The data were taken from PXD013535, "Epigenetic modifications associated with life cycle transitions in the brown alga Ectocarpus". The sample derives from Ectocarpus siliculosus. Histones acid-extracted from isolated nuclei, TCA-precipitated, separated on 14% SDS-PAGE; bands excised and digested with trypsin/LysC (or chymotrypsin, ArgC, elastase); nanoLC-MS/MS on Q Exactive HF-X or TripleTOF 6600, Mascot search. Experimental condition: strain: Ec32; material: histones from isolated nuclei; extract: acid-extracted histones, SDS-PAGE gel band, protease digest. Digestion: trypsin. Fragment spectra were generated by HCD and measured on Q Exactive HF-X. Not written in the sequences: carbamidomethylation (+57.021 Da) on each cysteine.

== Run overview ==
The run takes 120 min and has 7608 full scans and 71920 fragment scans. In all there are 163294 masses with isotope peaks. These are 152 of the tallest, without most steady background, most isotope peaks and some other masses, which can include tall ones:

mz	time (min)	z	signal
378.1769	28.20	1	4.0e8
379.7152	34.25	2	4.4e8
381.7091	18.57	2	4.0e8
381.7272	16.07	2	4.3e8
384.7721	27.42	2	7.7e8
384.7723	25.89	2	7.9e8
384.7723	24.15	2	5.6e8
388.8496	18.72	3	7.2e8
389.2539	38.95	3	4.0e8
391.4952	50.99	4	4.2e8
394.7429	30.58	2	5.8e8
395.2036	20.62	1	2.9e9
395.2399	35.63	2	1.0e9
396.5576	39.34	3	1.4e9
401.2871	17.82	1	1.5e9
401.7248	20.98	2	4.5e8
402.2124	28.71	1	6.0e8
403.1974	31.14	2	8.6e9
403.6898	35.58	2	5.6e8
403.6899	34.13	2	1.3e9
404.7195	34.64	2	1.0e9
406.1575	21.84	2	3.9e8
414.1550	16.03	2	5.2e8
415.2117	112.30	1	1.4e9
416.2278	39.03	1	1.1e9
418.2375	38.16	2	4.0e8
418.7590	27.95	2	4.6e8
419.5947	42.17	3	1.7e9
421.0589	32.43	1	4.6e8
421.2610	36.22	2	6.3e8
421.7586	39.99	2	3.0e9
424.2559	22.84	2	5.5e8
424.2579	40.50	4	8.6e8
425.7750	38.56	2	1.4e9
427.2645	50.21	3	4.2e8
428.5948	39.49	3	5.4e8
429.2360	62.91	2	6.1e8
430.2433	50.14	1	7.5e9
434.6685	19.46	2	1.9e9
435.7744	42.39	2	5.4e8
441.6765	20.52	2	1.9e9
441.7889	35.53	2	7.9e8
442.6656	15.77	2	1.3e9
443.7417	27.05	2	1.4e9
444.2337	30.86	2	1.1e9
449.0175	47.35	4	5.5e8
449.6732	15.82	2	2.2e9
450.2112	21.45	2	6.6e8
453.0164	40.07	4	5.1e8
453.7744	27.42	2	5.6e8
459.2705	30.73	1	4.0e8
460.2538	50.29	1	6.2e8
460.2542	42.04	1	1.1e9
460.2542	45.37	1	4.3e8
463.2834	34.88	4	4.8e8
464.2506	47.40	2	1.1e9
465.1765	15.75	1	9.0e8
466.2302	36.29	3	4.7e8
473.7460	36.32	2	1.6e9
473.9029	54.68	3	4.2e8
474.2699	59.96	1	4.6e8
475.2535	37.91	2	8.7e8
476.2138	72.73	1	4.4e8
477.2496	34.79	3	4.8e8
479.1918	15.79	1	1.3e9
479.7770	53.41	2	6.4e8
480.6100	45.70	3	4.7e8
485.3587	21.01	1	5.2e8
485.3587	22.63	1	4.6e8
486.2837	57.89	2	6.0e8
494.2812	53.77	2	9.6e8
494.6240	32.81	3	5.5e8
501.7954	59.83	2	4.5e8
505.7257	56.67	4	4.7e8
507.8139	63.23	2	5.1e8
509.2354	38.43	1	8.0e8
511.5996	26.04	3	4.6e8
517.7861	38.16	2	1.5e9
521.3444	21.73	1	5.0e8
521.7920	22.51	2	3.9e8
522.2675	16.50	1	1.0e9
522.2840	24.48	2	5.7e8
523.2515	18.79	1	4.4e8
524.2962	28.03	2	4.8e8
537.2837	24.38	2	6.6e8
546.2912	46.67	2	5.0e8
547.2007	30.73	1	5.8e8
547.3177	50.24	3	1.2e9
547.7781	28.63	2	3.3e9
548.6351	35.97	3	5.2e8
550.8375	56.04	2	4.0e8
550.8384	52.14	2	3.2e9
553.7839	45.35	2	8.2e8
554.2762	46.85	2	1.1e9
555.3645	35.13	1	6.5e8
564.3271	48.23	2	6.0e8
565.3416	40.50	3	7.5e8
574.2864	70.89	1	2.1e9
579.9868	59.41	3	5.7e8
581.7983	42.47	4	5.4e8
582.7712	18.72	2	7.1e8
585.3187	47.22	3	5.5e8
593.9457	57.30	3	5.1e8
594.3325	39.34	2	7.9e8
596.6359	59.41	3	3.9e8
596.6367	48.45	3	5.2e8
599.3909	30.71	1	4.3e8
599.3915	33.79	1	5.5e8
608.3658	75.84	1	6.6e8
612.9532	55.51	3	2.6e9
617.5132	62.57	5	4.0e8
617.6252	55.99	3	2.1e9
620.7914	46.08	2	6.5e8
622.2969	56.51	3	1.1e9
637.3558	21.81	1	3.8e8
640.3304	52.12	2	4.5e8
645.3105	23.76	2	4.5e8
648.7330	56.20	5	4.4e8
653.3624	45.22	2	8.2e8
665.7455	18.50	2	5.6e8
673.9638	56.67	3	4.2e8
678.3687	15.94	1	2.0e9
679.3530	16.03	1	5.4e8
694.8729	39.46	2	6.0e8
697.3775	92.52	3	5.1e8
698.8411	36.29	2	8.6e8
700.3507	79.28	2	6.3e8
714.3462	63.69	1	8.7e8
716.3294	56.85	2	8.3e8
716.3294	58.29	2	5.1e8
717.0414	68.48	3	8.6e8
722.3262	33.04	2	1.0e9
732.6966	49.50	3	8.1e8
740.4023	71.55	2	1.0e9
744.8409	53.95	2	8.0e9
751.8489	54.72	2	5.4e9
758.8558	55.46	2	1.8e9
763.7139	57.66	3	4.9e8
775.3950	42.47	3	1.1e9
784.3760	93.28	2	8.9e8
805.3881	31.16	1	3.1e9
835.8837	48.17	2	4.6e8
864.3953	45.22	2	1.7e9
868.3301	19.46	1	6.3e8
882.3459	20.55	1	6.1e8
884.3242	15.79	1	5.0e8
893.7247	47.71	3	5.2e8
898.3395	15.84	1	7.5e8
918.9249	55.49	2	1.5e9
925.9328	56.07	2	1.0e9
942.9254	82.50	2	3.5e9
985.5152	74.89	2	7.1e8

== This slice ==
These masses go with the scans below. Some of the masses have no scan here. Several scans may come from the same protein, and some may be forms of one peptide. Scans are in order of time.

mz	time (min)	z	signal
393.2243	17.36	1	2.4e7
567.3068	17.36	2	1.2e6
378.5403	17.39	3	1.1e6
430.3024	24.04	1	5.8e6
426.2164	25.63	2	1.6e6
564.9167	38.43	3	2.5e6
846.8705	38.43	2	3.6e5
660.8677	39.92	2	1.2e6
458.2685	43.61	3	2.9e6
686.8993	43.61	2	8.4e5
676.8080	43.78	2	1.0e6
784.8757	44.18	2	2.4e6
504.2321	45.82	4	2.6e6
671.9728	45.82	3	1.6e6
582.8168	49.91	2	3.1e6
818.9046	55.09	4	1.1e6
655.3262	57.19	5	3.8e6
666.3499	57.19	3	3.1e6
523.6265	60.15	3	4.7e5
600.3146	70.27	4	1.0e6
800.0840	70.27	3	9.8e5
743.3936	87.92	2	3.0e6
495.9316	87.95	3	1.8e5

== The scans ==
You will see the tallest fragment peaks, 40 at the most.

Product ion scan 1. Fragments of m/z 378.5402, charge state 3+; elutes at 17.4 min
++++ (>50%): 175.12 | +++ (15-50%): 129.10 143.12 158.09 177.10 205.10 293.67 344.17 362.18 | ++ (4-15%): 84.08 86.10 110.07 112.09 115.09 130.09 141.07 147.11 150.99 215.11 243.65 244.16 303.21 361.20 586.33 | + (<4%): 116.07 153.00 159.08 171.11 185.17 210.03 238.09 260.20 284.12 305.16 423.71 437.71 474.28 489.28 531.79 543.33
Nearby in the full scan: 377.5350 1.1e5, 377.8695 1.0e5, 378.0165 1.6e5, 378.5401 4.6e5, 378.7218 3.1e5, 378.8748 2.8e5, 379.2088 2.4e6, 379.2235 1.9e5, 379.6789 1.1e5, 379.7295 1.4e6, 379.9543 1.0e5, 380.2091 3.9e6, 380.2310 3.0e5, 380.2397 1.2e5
Assignments: y1-H2O at 129.10, K-NH3 immonium at 84.08, y1 at 147.11, L/I immonium at 86.10, y1-NH3 at 130.09, H immonium at 110.07, y2 at 260.20, b5^2 at 284.12, a2 at 159.08, b8^2 at 437.71, y8^2 at 474.28, y9^2 at 531.79
Call: ADKDHGHLLK 80%
Protein: Serine/threonine-protein phosphatase (PP, D8LS29), if the peptide is right

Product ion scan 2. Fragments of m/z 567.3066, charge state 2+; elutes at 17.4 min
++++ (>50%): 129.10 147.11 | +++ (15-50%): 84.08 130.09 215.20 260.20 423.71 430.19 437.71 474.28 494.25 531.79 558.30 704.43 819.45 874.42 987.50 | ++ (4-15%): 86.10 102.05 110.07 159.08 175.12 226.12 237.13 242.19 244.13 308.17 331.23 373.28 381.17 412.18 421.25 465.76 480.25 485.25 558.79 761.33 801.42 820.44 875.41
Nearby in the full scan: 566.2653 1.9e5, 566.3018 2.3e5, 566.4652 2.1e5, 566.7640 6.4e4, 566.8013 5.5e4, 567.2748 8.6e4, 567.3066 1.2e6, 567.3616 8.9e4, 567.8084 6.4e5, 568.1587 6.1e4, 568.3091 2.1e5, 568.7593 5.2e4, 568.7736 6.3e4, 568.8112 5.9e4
Assignments: y1-H2O at 129.10, y1 at 147.11, y2 at 260.20, parent-H2O^2 at 558.30, y8^2 at 474.28, b9^2 at 494.25, K-NH3 immonium at 84.08, y1-NH3 at 130.09, b8^2 at 437.71, y7 at 819.45, y6 at 704.43, b9 at 987.50, b4 at 430.19, b8 at 874.42, y9^2 at 531.79, b7 at 761.33, L/I immonium at 86.10, parent-NH3^2 at 558.79, internal GHL at 308.17, b7^2 at 381.17, internal GHLL at 421.25, a2 at 159.08, internal DK at 244.13, H immonium at 110.07, y2-H2O at 242.19, y3 at 373.28, y8-NH3^2 at 465.76, b9-H2O^2 at 485.25, b4-H2O at 412.18
Call: ADKDHGHLLK 99%
Protein: Serine/threonine-protein phosphatase (PP, D8LS29)

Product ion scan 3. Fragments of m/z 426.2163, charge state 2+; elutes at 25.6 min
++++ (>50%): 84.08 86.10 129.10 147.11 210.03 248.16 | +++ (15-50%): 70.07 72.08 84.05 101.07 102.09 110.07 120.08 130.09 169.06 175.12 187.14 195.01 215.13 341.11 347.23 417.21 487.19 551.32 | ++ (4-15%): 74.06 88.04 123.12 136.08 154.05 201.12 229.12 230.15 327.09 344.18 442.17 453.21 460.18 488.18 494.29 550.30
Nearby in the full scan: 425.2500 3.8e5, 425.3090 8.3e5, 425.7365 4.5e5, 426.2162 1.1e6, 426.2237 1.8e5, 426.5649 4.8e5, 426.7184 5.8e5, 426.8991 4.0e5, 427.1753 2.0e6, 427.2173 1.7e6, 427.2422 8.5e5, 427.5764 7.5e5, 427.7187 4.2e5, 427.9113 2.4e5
Assignments: y1-H2O at 129.10, K-NH3 immonium at 84.08, y1 at 147.11, y2 at 248.16, parent-H2O^2 at 417.21, y1-NH3 at 130.09, F immonium at 120.08, V immonium at 72.08, y3 at 347.23, Q-NH3 immonium at 84.05, b4-NH3 at 341.11, b5-H2O at 487.19, y5 at 551.32, b2-NH3 at 169.06, a1 at 101.07, D immonium at 88.04, y2-H2O at 230.15, T immonium at 74.06, internal VT at 201.12, b5-NH3 at 488.18
Call: QGDGFVTK 85%
Protein: Serine/threonine-protein phosphatase (PP, D8LS29)

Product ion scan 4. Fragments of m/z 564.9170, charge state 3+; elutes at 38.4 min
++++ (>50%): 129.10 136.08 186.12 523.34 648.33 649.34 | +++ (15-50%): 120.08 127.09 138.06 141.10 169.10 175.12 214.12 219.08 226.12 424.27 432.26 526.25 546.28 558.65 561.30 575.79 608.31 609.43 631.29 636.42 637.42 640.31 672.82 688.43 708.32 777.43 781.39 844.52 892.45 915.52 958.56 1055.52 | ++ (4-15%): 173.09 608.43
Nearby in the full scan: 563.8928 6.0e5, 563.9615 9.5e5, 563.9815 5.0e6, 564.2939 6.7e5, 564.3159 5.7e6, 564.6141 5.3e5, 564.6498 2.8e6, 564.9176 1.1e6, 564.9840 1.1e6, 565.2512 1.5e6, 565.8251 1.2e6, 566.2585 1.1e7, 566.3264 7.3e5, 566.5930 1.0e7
Assignments: a2 at 186.12, y1-H2O at 129.10, Y immonium at 136.08, y3 at 432.26, F immonium at 120.08, b2 at 214.12, y6 at 781.39, y10^2 at 631.29
Call: NVAM[+15.9949]FDAM[+15.9949]YADREK 90%
Protein: Serine/threonine-protein phosphatase (PP, D8LS29)
Likely co-fragmented peptide: RGPLVIYDKSEGISR (3+), giving y1 at 175.12, b4 at 424.27, b5 at 523.34, y5 at 561.30, b6 at 636.42, y6 at 648.33

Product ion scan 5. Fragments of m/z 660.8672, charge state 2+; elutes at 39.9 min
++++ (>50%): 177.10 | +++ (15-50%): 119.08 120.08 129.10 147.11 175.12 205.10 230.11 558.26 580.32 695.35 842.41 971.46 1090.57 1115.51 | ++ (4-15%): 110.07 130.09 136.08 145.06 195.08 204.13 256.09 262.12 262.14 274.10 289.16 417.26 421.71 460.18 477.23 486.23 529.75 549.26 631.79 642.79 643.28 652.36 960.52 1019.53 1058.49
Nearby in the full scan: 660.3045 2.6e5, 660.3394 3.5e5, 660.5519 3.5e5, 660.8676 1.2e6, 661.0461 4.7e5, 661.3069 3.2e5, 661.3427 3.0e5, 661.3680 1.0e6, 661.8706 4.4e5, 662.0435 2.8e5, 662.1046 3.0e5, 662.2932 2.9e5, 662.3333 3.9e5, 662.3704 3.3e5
Assignments: F immonium at 120.08, y1-H2O at 129.10, y1 at 147.11, y1-NH3 at 130.09, y2 at 262.14, parent-NH3^2 at 652.36, b9 at 960.52
Call: RALTAAFTQVDK 90%
Protein: Serine/threonine-protein phosphatase (PP, D8LS29)

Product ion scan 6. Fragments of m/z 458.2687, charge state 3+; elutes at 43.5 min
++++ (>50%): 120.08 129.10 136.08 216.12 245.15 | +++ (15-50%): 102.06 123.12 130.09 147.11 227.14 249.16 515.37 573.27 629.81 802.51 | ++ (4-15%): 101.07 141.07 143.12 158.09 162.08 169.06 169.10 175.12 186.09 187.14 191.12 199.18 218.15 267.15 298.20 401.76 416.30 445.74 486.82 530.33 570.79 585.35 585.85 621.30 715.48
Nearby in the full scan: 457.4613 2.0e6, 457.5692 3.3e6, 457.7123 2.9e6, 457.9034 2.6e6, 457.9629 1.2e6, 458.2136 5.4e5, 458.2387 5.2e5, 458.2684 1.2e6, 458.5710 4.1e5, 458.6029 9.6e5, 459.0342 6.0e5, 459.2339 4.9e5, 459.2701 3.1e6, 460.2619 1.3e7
Assignments: y1-H2O at 129.10, y1 at 147.11, y7 at 802.51, y1-NH3 at 130.09, y4 at 515.37, y11-NH3^2 at 585.85, b2 at 186.09, y7^2 at 401.76, b2-NH3 at 169.06, y9^2 at 486.82, y10^2 at 530.33, y3 at 416.30, y11-H2O^2 at 585.35, y6 at 715.48, Q immonium at 101.07, a2 at 158.09
Call: ANQSGLSSLVLRK 99%
Protein: Serine/threonine-protein phosphatase (PP, D8LS29)

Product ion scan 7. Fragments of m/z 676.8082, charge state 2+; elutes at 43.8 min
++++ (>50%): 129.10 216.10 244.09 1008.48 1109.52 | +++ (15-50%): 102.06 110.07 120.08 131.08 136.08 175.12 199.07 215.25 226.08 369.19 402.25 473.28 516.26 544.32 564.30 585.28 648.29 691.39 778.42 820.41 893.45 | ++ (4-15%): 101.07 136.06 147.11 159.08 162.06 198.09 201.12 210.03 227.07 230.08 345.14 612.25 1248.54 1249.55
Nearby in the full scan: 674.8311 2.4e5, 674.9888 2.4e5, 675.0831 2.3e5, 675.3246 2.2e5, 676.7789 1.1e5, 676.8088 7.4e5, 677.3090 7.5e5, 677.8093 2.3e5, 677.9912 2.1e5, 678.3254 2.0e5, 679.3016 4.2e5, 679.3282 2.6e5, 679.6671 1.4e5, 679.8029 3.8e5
Assignments: y11 at 1109.52, a2 at 216.10, b2 at 244.09, y10 at 1008.48, y6 at 544.32, y8 at 778.42, y9 at 893.45, y1 at 175.12, y5 at 473.28, y7 at 691.39, b2-H2O at 226.08, y4 at 402.25, E immonium at 102.06, F immonium at 120.08, b3 at 345.14, b2-NH3 at 227.07
Call: NETDDSFAAGGIR 99%
Protein: Serine/threonine-protein phosphatase (PP, D8LS29)

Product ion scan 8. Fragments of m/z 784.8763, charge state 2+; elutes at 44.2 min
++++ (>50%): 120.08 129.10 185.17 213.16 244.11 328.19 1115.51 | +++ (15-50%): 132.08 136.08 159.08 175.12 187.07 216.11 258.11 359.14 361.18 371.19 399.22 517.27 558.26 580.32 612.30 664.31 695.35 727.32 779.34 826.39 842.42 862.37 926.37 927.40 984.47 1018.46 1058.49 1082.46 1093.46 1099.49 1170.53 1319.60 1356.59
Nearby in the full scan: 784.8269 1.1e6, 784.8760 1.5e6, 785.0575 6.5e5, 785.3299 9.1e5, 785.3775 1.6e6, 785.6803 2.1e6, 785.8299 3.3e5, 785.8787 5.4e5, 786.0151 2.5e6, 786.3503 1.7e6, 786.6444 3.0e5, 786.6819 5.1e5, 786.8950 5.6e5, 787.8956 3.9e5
Assignments: a2 at 185.17, b3 at 328.19, b2 at 213.16, y11-NH3 at 1082.46, y11 at 1099.49, y7 at 727.32, y6 at 612.30, internal DAA at 258.11, y10 at 984.47, Y immonium at 136.08, y14 at 1356.59, b4 at 399.22, y8 at 826.39, internal DA at 187.07, y12 at 1170.53, internal GT at 159.08
Call: LVDAADGTVDGKYGTS 99%
Protein: Serine/threonine-protein phosphatase (PP, D8LS29)

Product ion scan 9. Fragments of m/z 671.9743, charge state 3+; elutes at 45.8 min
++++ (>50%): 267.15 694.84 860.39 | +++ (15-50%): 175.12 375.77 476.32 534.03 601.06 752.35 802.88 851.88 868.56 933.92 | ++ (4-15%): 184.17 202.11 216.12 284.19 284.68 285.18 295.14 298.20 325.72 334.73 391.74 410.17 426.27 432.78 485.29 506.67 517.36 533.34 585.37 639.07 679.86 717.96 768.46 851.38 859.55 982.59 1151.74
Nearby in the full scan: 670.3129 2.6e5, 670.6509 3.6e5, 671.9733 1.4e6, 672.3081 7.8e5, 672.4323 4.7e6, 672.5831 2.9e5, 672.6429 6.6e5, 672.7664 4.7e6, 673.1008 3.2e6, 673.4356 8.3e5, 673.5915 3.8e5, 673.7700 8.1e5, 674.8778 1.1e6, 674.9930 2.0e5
Assignments: y15^2 at 860.39, a2 at 267.15, y12^2 at 694.84, y14^2 at 802.88, y16^2 at 933.92, y13^2 at 752.35, y1 at 175.12, b15^2 at 851.88, y15-H2O^2 at 851.38, b2 at 295.14, b3 at 410.17
Call: FFDTDGNGSISREEFHR 90%
Protein: Serine/threonine-protein phosphatase (PP, D8LS29)

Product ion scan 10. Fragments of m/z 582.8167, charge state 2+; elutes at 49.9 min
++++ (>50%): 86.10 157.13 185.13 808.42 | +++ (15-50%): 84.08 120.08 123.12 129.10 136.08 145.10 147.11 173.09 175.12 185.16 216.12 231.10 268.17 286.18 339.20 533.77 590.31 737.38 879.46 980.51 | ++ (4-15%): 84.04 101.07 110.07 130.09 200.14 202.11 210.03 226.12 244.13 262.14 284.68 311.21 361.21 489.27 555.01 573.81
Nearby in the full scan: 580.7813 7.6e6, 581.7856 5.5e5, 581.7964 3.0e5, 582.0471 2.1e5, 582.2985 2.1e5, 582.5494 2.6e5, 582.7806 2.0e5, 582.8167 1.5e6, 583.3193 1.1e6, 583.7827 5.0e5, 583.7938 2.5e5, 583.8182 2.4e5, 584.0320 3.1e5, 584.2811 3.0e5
Assignments: a2 at 157.13, L/I immonium at 86.10, b2 at 185.13, y7 at 808.42, y1-H2O at 129.10, y9 at 980.51, y6 at 737.38, internal TA at 173.09, F immonium at 120.08, internal TA-CO at 145.10, y8 at 879.46, y5 at 590.31, K-NH3 immonium at 84.08, b3-H2O at 268.17, y1 at 147.11, b4-H2O at 339.20, b3 at 286.18, y2-H2O at 244.13, Q immonium at 101.07, y2 at 262.14, y3 at 361.21, y4 at 489.27, parent-H2O^2 at 573.81, Q-NH3 immonium at 84.04, y1-NH3 at 130.09
Call: ALTAAFTQVDK 99%
Protein: Serine/threonine-protein phosphatase (PP, D8LS29)

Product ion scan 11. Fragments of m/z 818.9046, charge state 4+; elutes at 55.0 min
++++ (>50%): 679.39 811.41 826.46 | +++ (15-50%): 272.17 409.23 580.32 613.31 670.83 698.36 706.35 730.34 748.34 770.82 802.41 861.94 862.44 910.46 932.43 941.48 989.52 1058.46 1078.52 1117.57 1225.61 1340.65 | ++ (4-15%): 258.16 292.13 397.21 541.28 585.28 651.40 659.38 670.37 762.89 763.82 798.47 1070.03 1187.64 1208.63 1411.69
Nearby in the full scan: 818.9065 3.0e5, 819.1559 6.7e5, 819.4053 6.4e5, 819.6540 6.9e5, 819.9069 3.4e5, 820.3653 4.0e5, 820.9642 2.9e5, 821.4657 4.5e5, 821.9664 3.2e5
Assignments: no ion series assigned
Call: unidentified

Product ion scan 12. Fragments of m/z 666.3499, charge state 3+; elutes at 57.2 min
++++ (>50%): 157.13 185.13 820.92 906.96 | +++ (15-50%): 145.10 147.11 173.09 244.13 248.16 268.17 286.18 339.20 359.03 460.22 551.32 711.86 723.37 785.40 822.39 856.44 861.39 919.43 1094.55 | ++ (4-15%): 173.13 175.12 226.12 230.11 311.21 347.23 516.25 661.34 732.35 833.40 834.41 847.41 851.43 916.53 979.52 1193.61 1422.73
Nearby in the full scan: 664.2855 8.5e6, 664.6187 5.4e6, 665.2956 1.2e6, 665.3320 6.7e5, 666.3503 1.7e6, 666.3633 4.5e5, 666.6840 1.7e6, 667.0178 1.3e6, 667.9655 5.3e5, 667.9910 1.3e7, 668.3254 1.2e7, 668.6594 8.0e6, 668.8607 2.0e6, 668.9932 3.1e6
Compared with scan 10, this peptide measures about 832.41 Da heavier. The peaks in common include scan 10's b2, b3 and y1. Shifted by that mass: that scan's y2 to 1094.55 (y10 here), y3 to 1193.61 (y11 here), y5 to 1422.73 (y13 here).
Assignments: a2 at 157.13, y15^2 at 820.92, y17^2 at 906.96, b2 at 185.13, y2 at 248.16, y14^2 at 785.40, y16^2 at 856.44, internal TA at 173.09, y5 at 551.32, y13^2 at 711.86, y10 at 1094.55, internal DK at 244.13, y7 at 723.37, b3-H2O at 268.17, internal TA-CO at 145.10, y1 at 147.11, b3 at 286.18, b4-H2O at 339.20, y11 at 1193.61, y8-NH3 at 834.41, y9 at 979.52, y8 at 851.43, y3 at 347.23, internal TQ at 230.11, y12^2 at 661.34, y13 at 1422.73
Call: ALTAAFTQVDKQGDGFVTK 99%
Protein: Serine/threonine-protein phosphatase (PP, D8LS29)

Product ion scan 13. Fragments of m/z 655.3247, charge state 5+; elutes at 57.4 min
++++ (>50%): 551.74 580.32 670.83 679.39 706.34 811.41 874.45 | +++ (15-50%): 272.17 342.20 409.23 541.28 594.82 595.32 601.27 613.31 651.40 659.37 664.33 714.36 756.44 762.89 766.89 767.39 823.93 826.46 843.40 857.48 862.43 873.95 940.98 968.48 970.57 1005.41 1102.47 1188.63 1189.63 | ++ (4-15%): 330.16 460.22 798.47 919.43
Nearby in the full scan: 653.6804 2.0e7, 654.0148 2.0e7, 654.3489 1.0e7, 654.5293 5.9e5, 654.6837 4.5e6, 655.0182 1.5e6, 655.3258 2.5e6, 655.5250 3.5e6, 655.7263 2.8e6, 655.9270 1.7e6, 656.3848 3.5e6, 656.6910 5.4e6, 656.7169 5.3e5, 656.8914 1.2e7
Assignments: no ion series assigned
Call: not identified

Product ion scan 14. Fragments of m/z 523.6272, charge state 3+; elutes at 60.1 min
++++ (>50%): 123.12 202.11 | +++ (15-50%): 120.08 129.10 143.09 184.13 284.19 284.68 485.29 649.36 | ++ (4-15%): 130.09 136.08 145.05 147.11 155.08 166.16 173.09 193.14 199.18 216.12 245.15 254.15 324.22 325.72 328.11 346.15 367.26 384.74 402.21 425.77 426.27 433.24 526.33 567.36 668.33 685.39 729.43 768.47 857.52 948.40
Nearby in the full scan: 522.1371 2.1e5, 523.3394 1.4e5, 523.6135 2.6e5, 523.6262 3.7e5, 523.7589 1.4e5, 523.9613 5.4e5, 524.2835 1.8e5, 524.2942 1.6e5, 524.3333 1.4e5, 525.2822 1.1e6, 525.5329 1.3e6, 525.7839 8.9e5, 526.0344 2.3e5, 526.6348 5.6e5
Assignments: y11^2 at 649.36, y6 at 729.43, y7 at 857.52, b2-H2O at 155.08, y11^3 at 433.24, b2 at 173.09, b3-H2O at 254.15
Call: ATVPDDIKAELLQR 90%
Protein: Transcription and mRNA export factor ENY2 (Esi_0029_0142, D7FVF5)

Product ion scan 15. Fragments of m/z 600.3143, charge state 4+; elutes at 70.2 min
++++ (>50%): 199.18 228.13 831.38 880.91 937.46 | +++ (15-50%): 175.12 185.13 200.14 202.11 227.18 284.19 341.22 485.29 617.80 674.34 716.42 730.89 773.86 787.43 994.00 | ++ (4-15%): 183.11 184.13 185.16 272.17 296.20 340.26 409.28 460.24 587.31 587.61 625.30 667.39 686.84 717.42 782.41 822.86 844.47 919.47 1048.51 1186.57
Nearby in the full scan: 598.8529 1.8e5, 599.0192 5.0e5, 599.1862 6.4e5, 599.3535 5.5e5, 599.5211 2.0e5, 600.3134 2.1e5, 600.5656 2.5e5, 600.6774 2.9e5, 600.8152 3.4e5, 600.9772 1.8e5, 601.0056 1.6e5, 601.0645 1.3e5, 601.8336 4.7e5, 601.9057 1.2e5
Assignments: y14^2 at 880.91, y15^2 at 937.46, y13^2 at 831.38, b2 at 185.13, y12^2 at 773.86, internal ILN at 341.22, y5 at 716.42, y16^2 at 994.00, y1 at 175.12, y15^3 at 625.30, y14^3 at 587.61, y9^2 at 587.31, y13-NH3^2 at 822.86
Call: AILNIIVDEEDREGDKINWR 90%
Protein: Serine/threonine-protein phosphatase (PP, D8LS29)
Likely co-fragmented peptide: LLLILWEHDHEIIR (3+), giving b2 at 227.18, b3 at 340.26, y5 at 667.39, y6 at 782.41, y7 at 919.47, y8 at 1048.51

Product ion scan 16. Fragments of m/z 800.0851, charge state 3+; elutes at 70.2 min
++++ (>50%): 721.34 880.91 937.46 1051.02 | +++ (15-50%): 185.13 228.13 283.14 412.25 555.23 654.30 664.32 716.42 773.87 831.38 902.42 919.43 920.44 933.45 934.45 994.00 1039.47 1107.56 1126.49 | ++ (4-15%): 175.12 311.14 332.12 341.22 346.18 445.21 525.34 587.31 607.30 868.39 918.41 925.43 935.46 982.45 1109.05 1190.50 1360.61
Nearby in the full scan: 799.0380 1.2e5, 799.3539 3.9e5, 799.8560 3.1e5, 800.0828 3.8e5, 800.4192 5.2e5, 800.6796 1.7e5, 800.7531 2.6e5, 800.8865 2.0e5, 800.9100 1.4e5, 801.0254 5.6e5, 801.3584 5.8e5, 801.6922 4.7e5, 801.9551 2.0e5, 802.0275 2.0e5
The same neutral mass as scan 15, at another charge and at about the same time. Shared peaks include that scan's y1, y5, y9^2, y12^2, y13^2, y14^2, y15^2 and y16^2.
Assignments: y15^2 at 937.46, y14^2 at 880.91, y17^2 at 1051.02, y18^2 at 1107.56, b2 at 185.13, y16^2 at 994.00, internal LN at 228.13, y13^2 at 831.38, y12^2 at 773.87, b4 at 412.25, y5 at 716.42, internal ILN at 341.22, y1 at 175.12, y9^2 at 587.31, b5 at 525.34
Call: AILNIIVDEEDREGDKINWR 99%
Protein: Serine/threonine-protein phosphatase (PP, D8LS29)
Likely co-fragmented peptide: GGGFGGGSSFGGGSGFSGGGFGGGGFGGGR (3+), giving y4 at 346.18, y7 at 607.30, y8 at 664.32, y9 at 721.34, y11 at 925.43, y12 at 982.45, y13 at 1039.47

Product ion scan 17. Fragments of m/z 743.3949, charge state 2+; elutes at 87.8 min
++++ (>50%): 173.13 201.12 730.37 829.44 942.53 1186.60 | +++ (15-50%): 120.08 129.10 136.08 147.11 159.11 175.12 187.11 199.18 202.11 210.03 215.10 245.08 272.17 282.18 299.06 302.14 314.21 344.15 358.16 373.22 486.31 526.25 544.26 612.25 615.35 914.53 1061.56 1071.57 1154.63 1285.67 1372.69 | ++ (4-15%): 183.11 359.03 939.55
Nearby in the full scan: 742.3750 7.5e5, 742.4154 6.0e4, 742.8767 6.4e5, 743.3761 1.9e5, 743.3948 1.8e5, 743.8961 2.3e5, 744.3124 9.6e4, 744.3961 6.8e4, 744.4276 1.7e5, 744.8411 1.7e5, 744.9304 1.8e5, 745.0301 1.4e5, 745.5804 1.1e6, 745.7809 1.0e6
Assignments: y7 at 829.44, b2 at 201.12, y6 at 730.37, y10 at 1186.60, a2 at 173.13, y8 at 942.53, y2 at 272.17, y5 at 615.35, y3 at 373.22, y9 at 1071.57, b5-H2O at 526.25, internal DEL at 358.16, internal DE at 245.08, y1 at 175.12, y4 at 486.31, b3-H2O at 282.18, internal VDE at 344.15, b5 at 544.26, y11 at 1285.67, y12 at 1372.69, internal SV at 187.11, internal SV-CO at 159.11, internal SVD at 302.14, internal VD at 215.10, b2-H2O at 183.11
Call: ISVDELVDEITPR 99%
Protein: Transcription and mRNA export factor ENY2 (Esi_0029_0142, D7FVF5)

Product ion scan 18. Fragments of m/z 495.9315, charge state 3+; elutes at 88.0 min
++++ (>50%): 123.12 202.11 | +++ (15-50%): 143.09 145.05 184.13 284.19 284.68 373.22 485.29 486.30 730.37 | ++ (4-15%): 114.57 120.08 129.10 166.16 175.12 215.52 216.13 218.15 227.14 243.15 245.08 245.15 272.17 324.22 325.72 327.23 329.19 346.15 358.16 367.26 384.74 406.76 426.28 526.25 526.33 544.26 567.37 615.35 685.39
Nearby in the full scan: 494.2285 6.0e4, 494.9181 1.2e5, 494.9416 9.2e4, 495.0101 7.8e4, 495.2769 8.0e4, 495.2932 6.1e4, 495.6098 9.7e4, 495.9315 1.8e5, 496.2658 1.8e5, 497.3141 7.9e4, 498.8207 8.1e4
The same neutral mass as scan 17, in a different charge state and at about the same time. The peaks in common include scan 17's b5, y1, y2, y3, y4, y5 and y6.
Assignments: y6 at 730.37, y4 at 486.30, y3 at 373.22, y5 at 615.35, y2 at 272.17, y1 at 175.12, b5 at 544.26, b5-H2O at 526.25
Call: ISVDELVDEITPR 99%
Protein: Transcription and mRNA export factor ENY2 (Esi_0029_0142, D7FVF5)

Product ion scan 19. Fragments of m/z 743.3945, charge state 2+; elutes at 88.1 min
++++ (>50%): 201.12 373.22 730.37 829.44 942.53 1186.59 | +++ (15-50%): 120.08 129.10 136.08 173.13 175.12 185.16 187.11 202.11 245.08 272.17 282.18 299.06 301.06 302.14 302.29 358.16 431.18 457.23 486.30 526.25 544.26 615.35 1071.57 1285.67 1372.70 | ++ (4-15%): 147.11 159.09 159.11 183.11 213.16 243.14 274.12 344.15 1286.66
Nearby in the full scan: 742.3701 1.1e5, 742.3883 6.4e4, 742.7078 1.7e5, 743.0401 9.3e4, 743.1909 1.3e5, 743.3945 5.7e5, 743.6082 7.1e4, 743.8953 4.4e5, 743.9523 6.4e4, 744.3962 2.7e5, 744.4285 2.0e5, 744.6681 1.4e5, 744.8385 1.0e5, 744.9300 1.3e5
The same precursor as scan 17 and at about the same time. Recurring here: scan 17's y5, y6, y7, y8, y9, y10, y11 and y12.
Assignments: y7 at 829.44, y6 at 730.37, y10 at 1186.59, b2 at 201.12, y8 at 942.53, y3 at 373.22, y5 at 615.35, y2 at 272.17, a2 at 173.13, internal LV-CO at 185.16, y9 at 1071.57, internal DEL at 358.16, y1 at 175.12, y12 at 1372.70, y11 at 1285.67, internal DE at 245.08, b3-H2O at 282.18, b5-H2O at 526.25, internal VDEL at 457.23, b5 at 544.26, internal SV at 187.11, y4 at 486.30, internal SVD at 302.14, internal SVDE at 431.18, internal EL at 243.14, internal LV at 213.16, internal SV-CO at 159.11, b2-H2O at 183.11, internal VDE at 344.15
Call: ISVDELVDEITPR 99%
Protein: Transcription and mRNA export factor ENY2 (Esi_0029_0142, D7FVF5)

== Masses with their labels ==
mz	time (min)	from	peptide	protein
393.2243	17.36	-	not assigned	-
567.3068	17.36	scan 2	ADKDHGHLLK	Serine/threonine-protein phosphatase (D8LS29)
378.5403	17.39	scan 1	ADKDHGHLLK (uncertain)	Serine/threonine-protein phosphatase (D8LS29), if the peptide is right
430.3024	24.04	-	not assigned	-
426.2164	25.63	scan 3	QGDGFVTK	Serine/threonine-protein phosphatase (D8LS29)
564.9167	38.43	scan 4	NVAM[+15.9949]FDAM[+15.9949]YADREK	Serine/threonine-protein phosphatase (D8LS29)
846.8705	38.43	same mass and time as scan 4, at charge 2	NVAM[+15.9949]FDAM[+15.9949]YADREK	Serine/threonine-protein phosphatase (D8LS29)
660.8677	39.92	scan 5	RALTAAFTQVDK	Serine/threonine-protein phosphatase (D8LS29)
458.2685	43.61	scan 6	ANQSGLSSLVLRK	Serine/threonine-protein phosphatase (D8LS29)
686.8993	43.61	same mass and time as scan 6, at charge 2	ANQSGLSSLVLRK	Serine/threonine-protein phosphatase (D8LS29)
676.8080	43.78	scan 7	NETDDSFAAGGIR	Serine/threonine-protein phosphatase (D8LS29)
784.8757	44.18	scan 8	LVDAADGTVDGKYGTS	Serine/threonine-protein phosphatase (D8LS29)
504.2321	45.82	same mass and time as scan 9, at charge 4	FFDTDGNGSISREEFHR	Serine/threonine-protein phosphatase (D8LS29)
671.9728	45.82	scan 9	FFDTDGNGSISREEFHR	Serine/threonine-protein phosphatase (D8LS29)
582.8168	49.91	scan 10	ALTAAFTQVDK	Serine/threonine-protein phosphatase (D8LS29)
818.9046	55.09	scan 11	not assigned	-
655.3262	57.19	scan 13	not assigned	-
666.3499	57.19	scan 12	ALTAAFTQVDKQGDGFVTK	Serine/threonine-protein phosphatase (D8LS29)
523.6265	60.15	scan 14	ATVPDDIKAELLQR	Transcription and mRNA export factor ENY2 (D7FVF5)
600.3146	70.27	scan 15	AILNIIVDEEDREGDKINWR	Serine/threonine-protein phosphatase (D8LS29)
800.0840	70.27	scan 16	AILNIIVDEEDREGDKINWR	Serine/threonine-protein phosphatase (D8LS29)
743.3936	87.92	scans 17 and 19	ISVDELVDEITPR	Transcription and mRNA export factor ENY2 (D7FVF5)
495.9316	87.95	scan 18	ISVDELVDEITPR	Transcription and mRNA export factor ENY2 (D7FVF5)

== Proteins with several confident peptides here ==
- Scans 2, 3, 4, 5, 6, 7, 8, 9, 10, 12, 15 and 16: 11 peptides of Serine/threonine-protein phosphatase (PP, D8LS29). These scans cover residues 360-372, 390-412, 414-433, 452-471, 492-505, 512-528 and 572-587 of its 587 residues. Scan 1 may belong here too.
- Scans 14, 17, 18 and 19: 2 peptides of Transcription and mRNA export factor ENY2 (Esi_0029_0142, D7FVF5). These scans cover residues 64-76 and 79-92 of its 100 residues.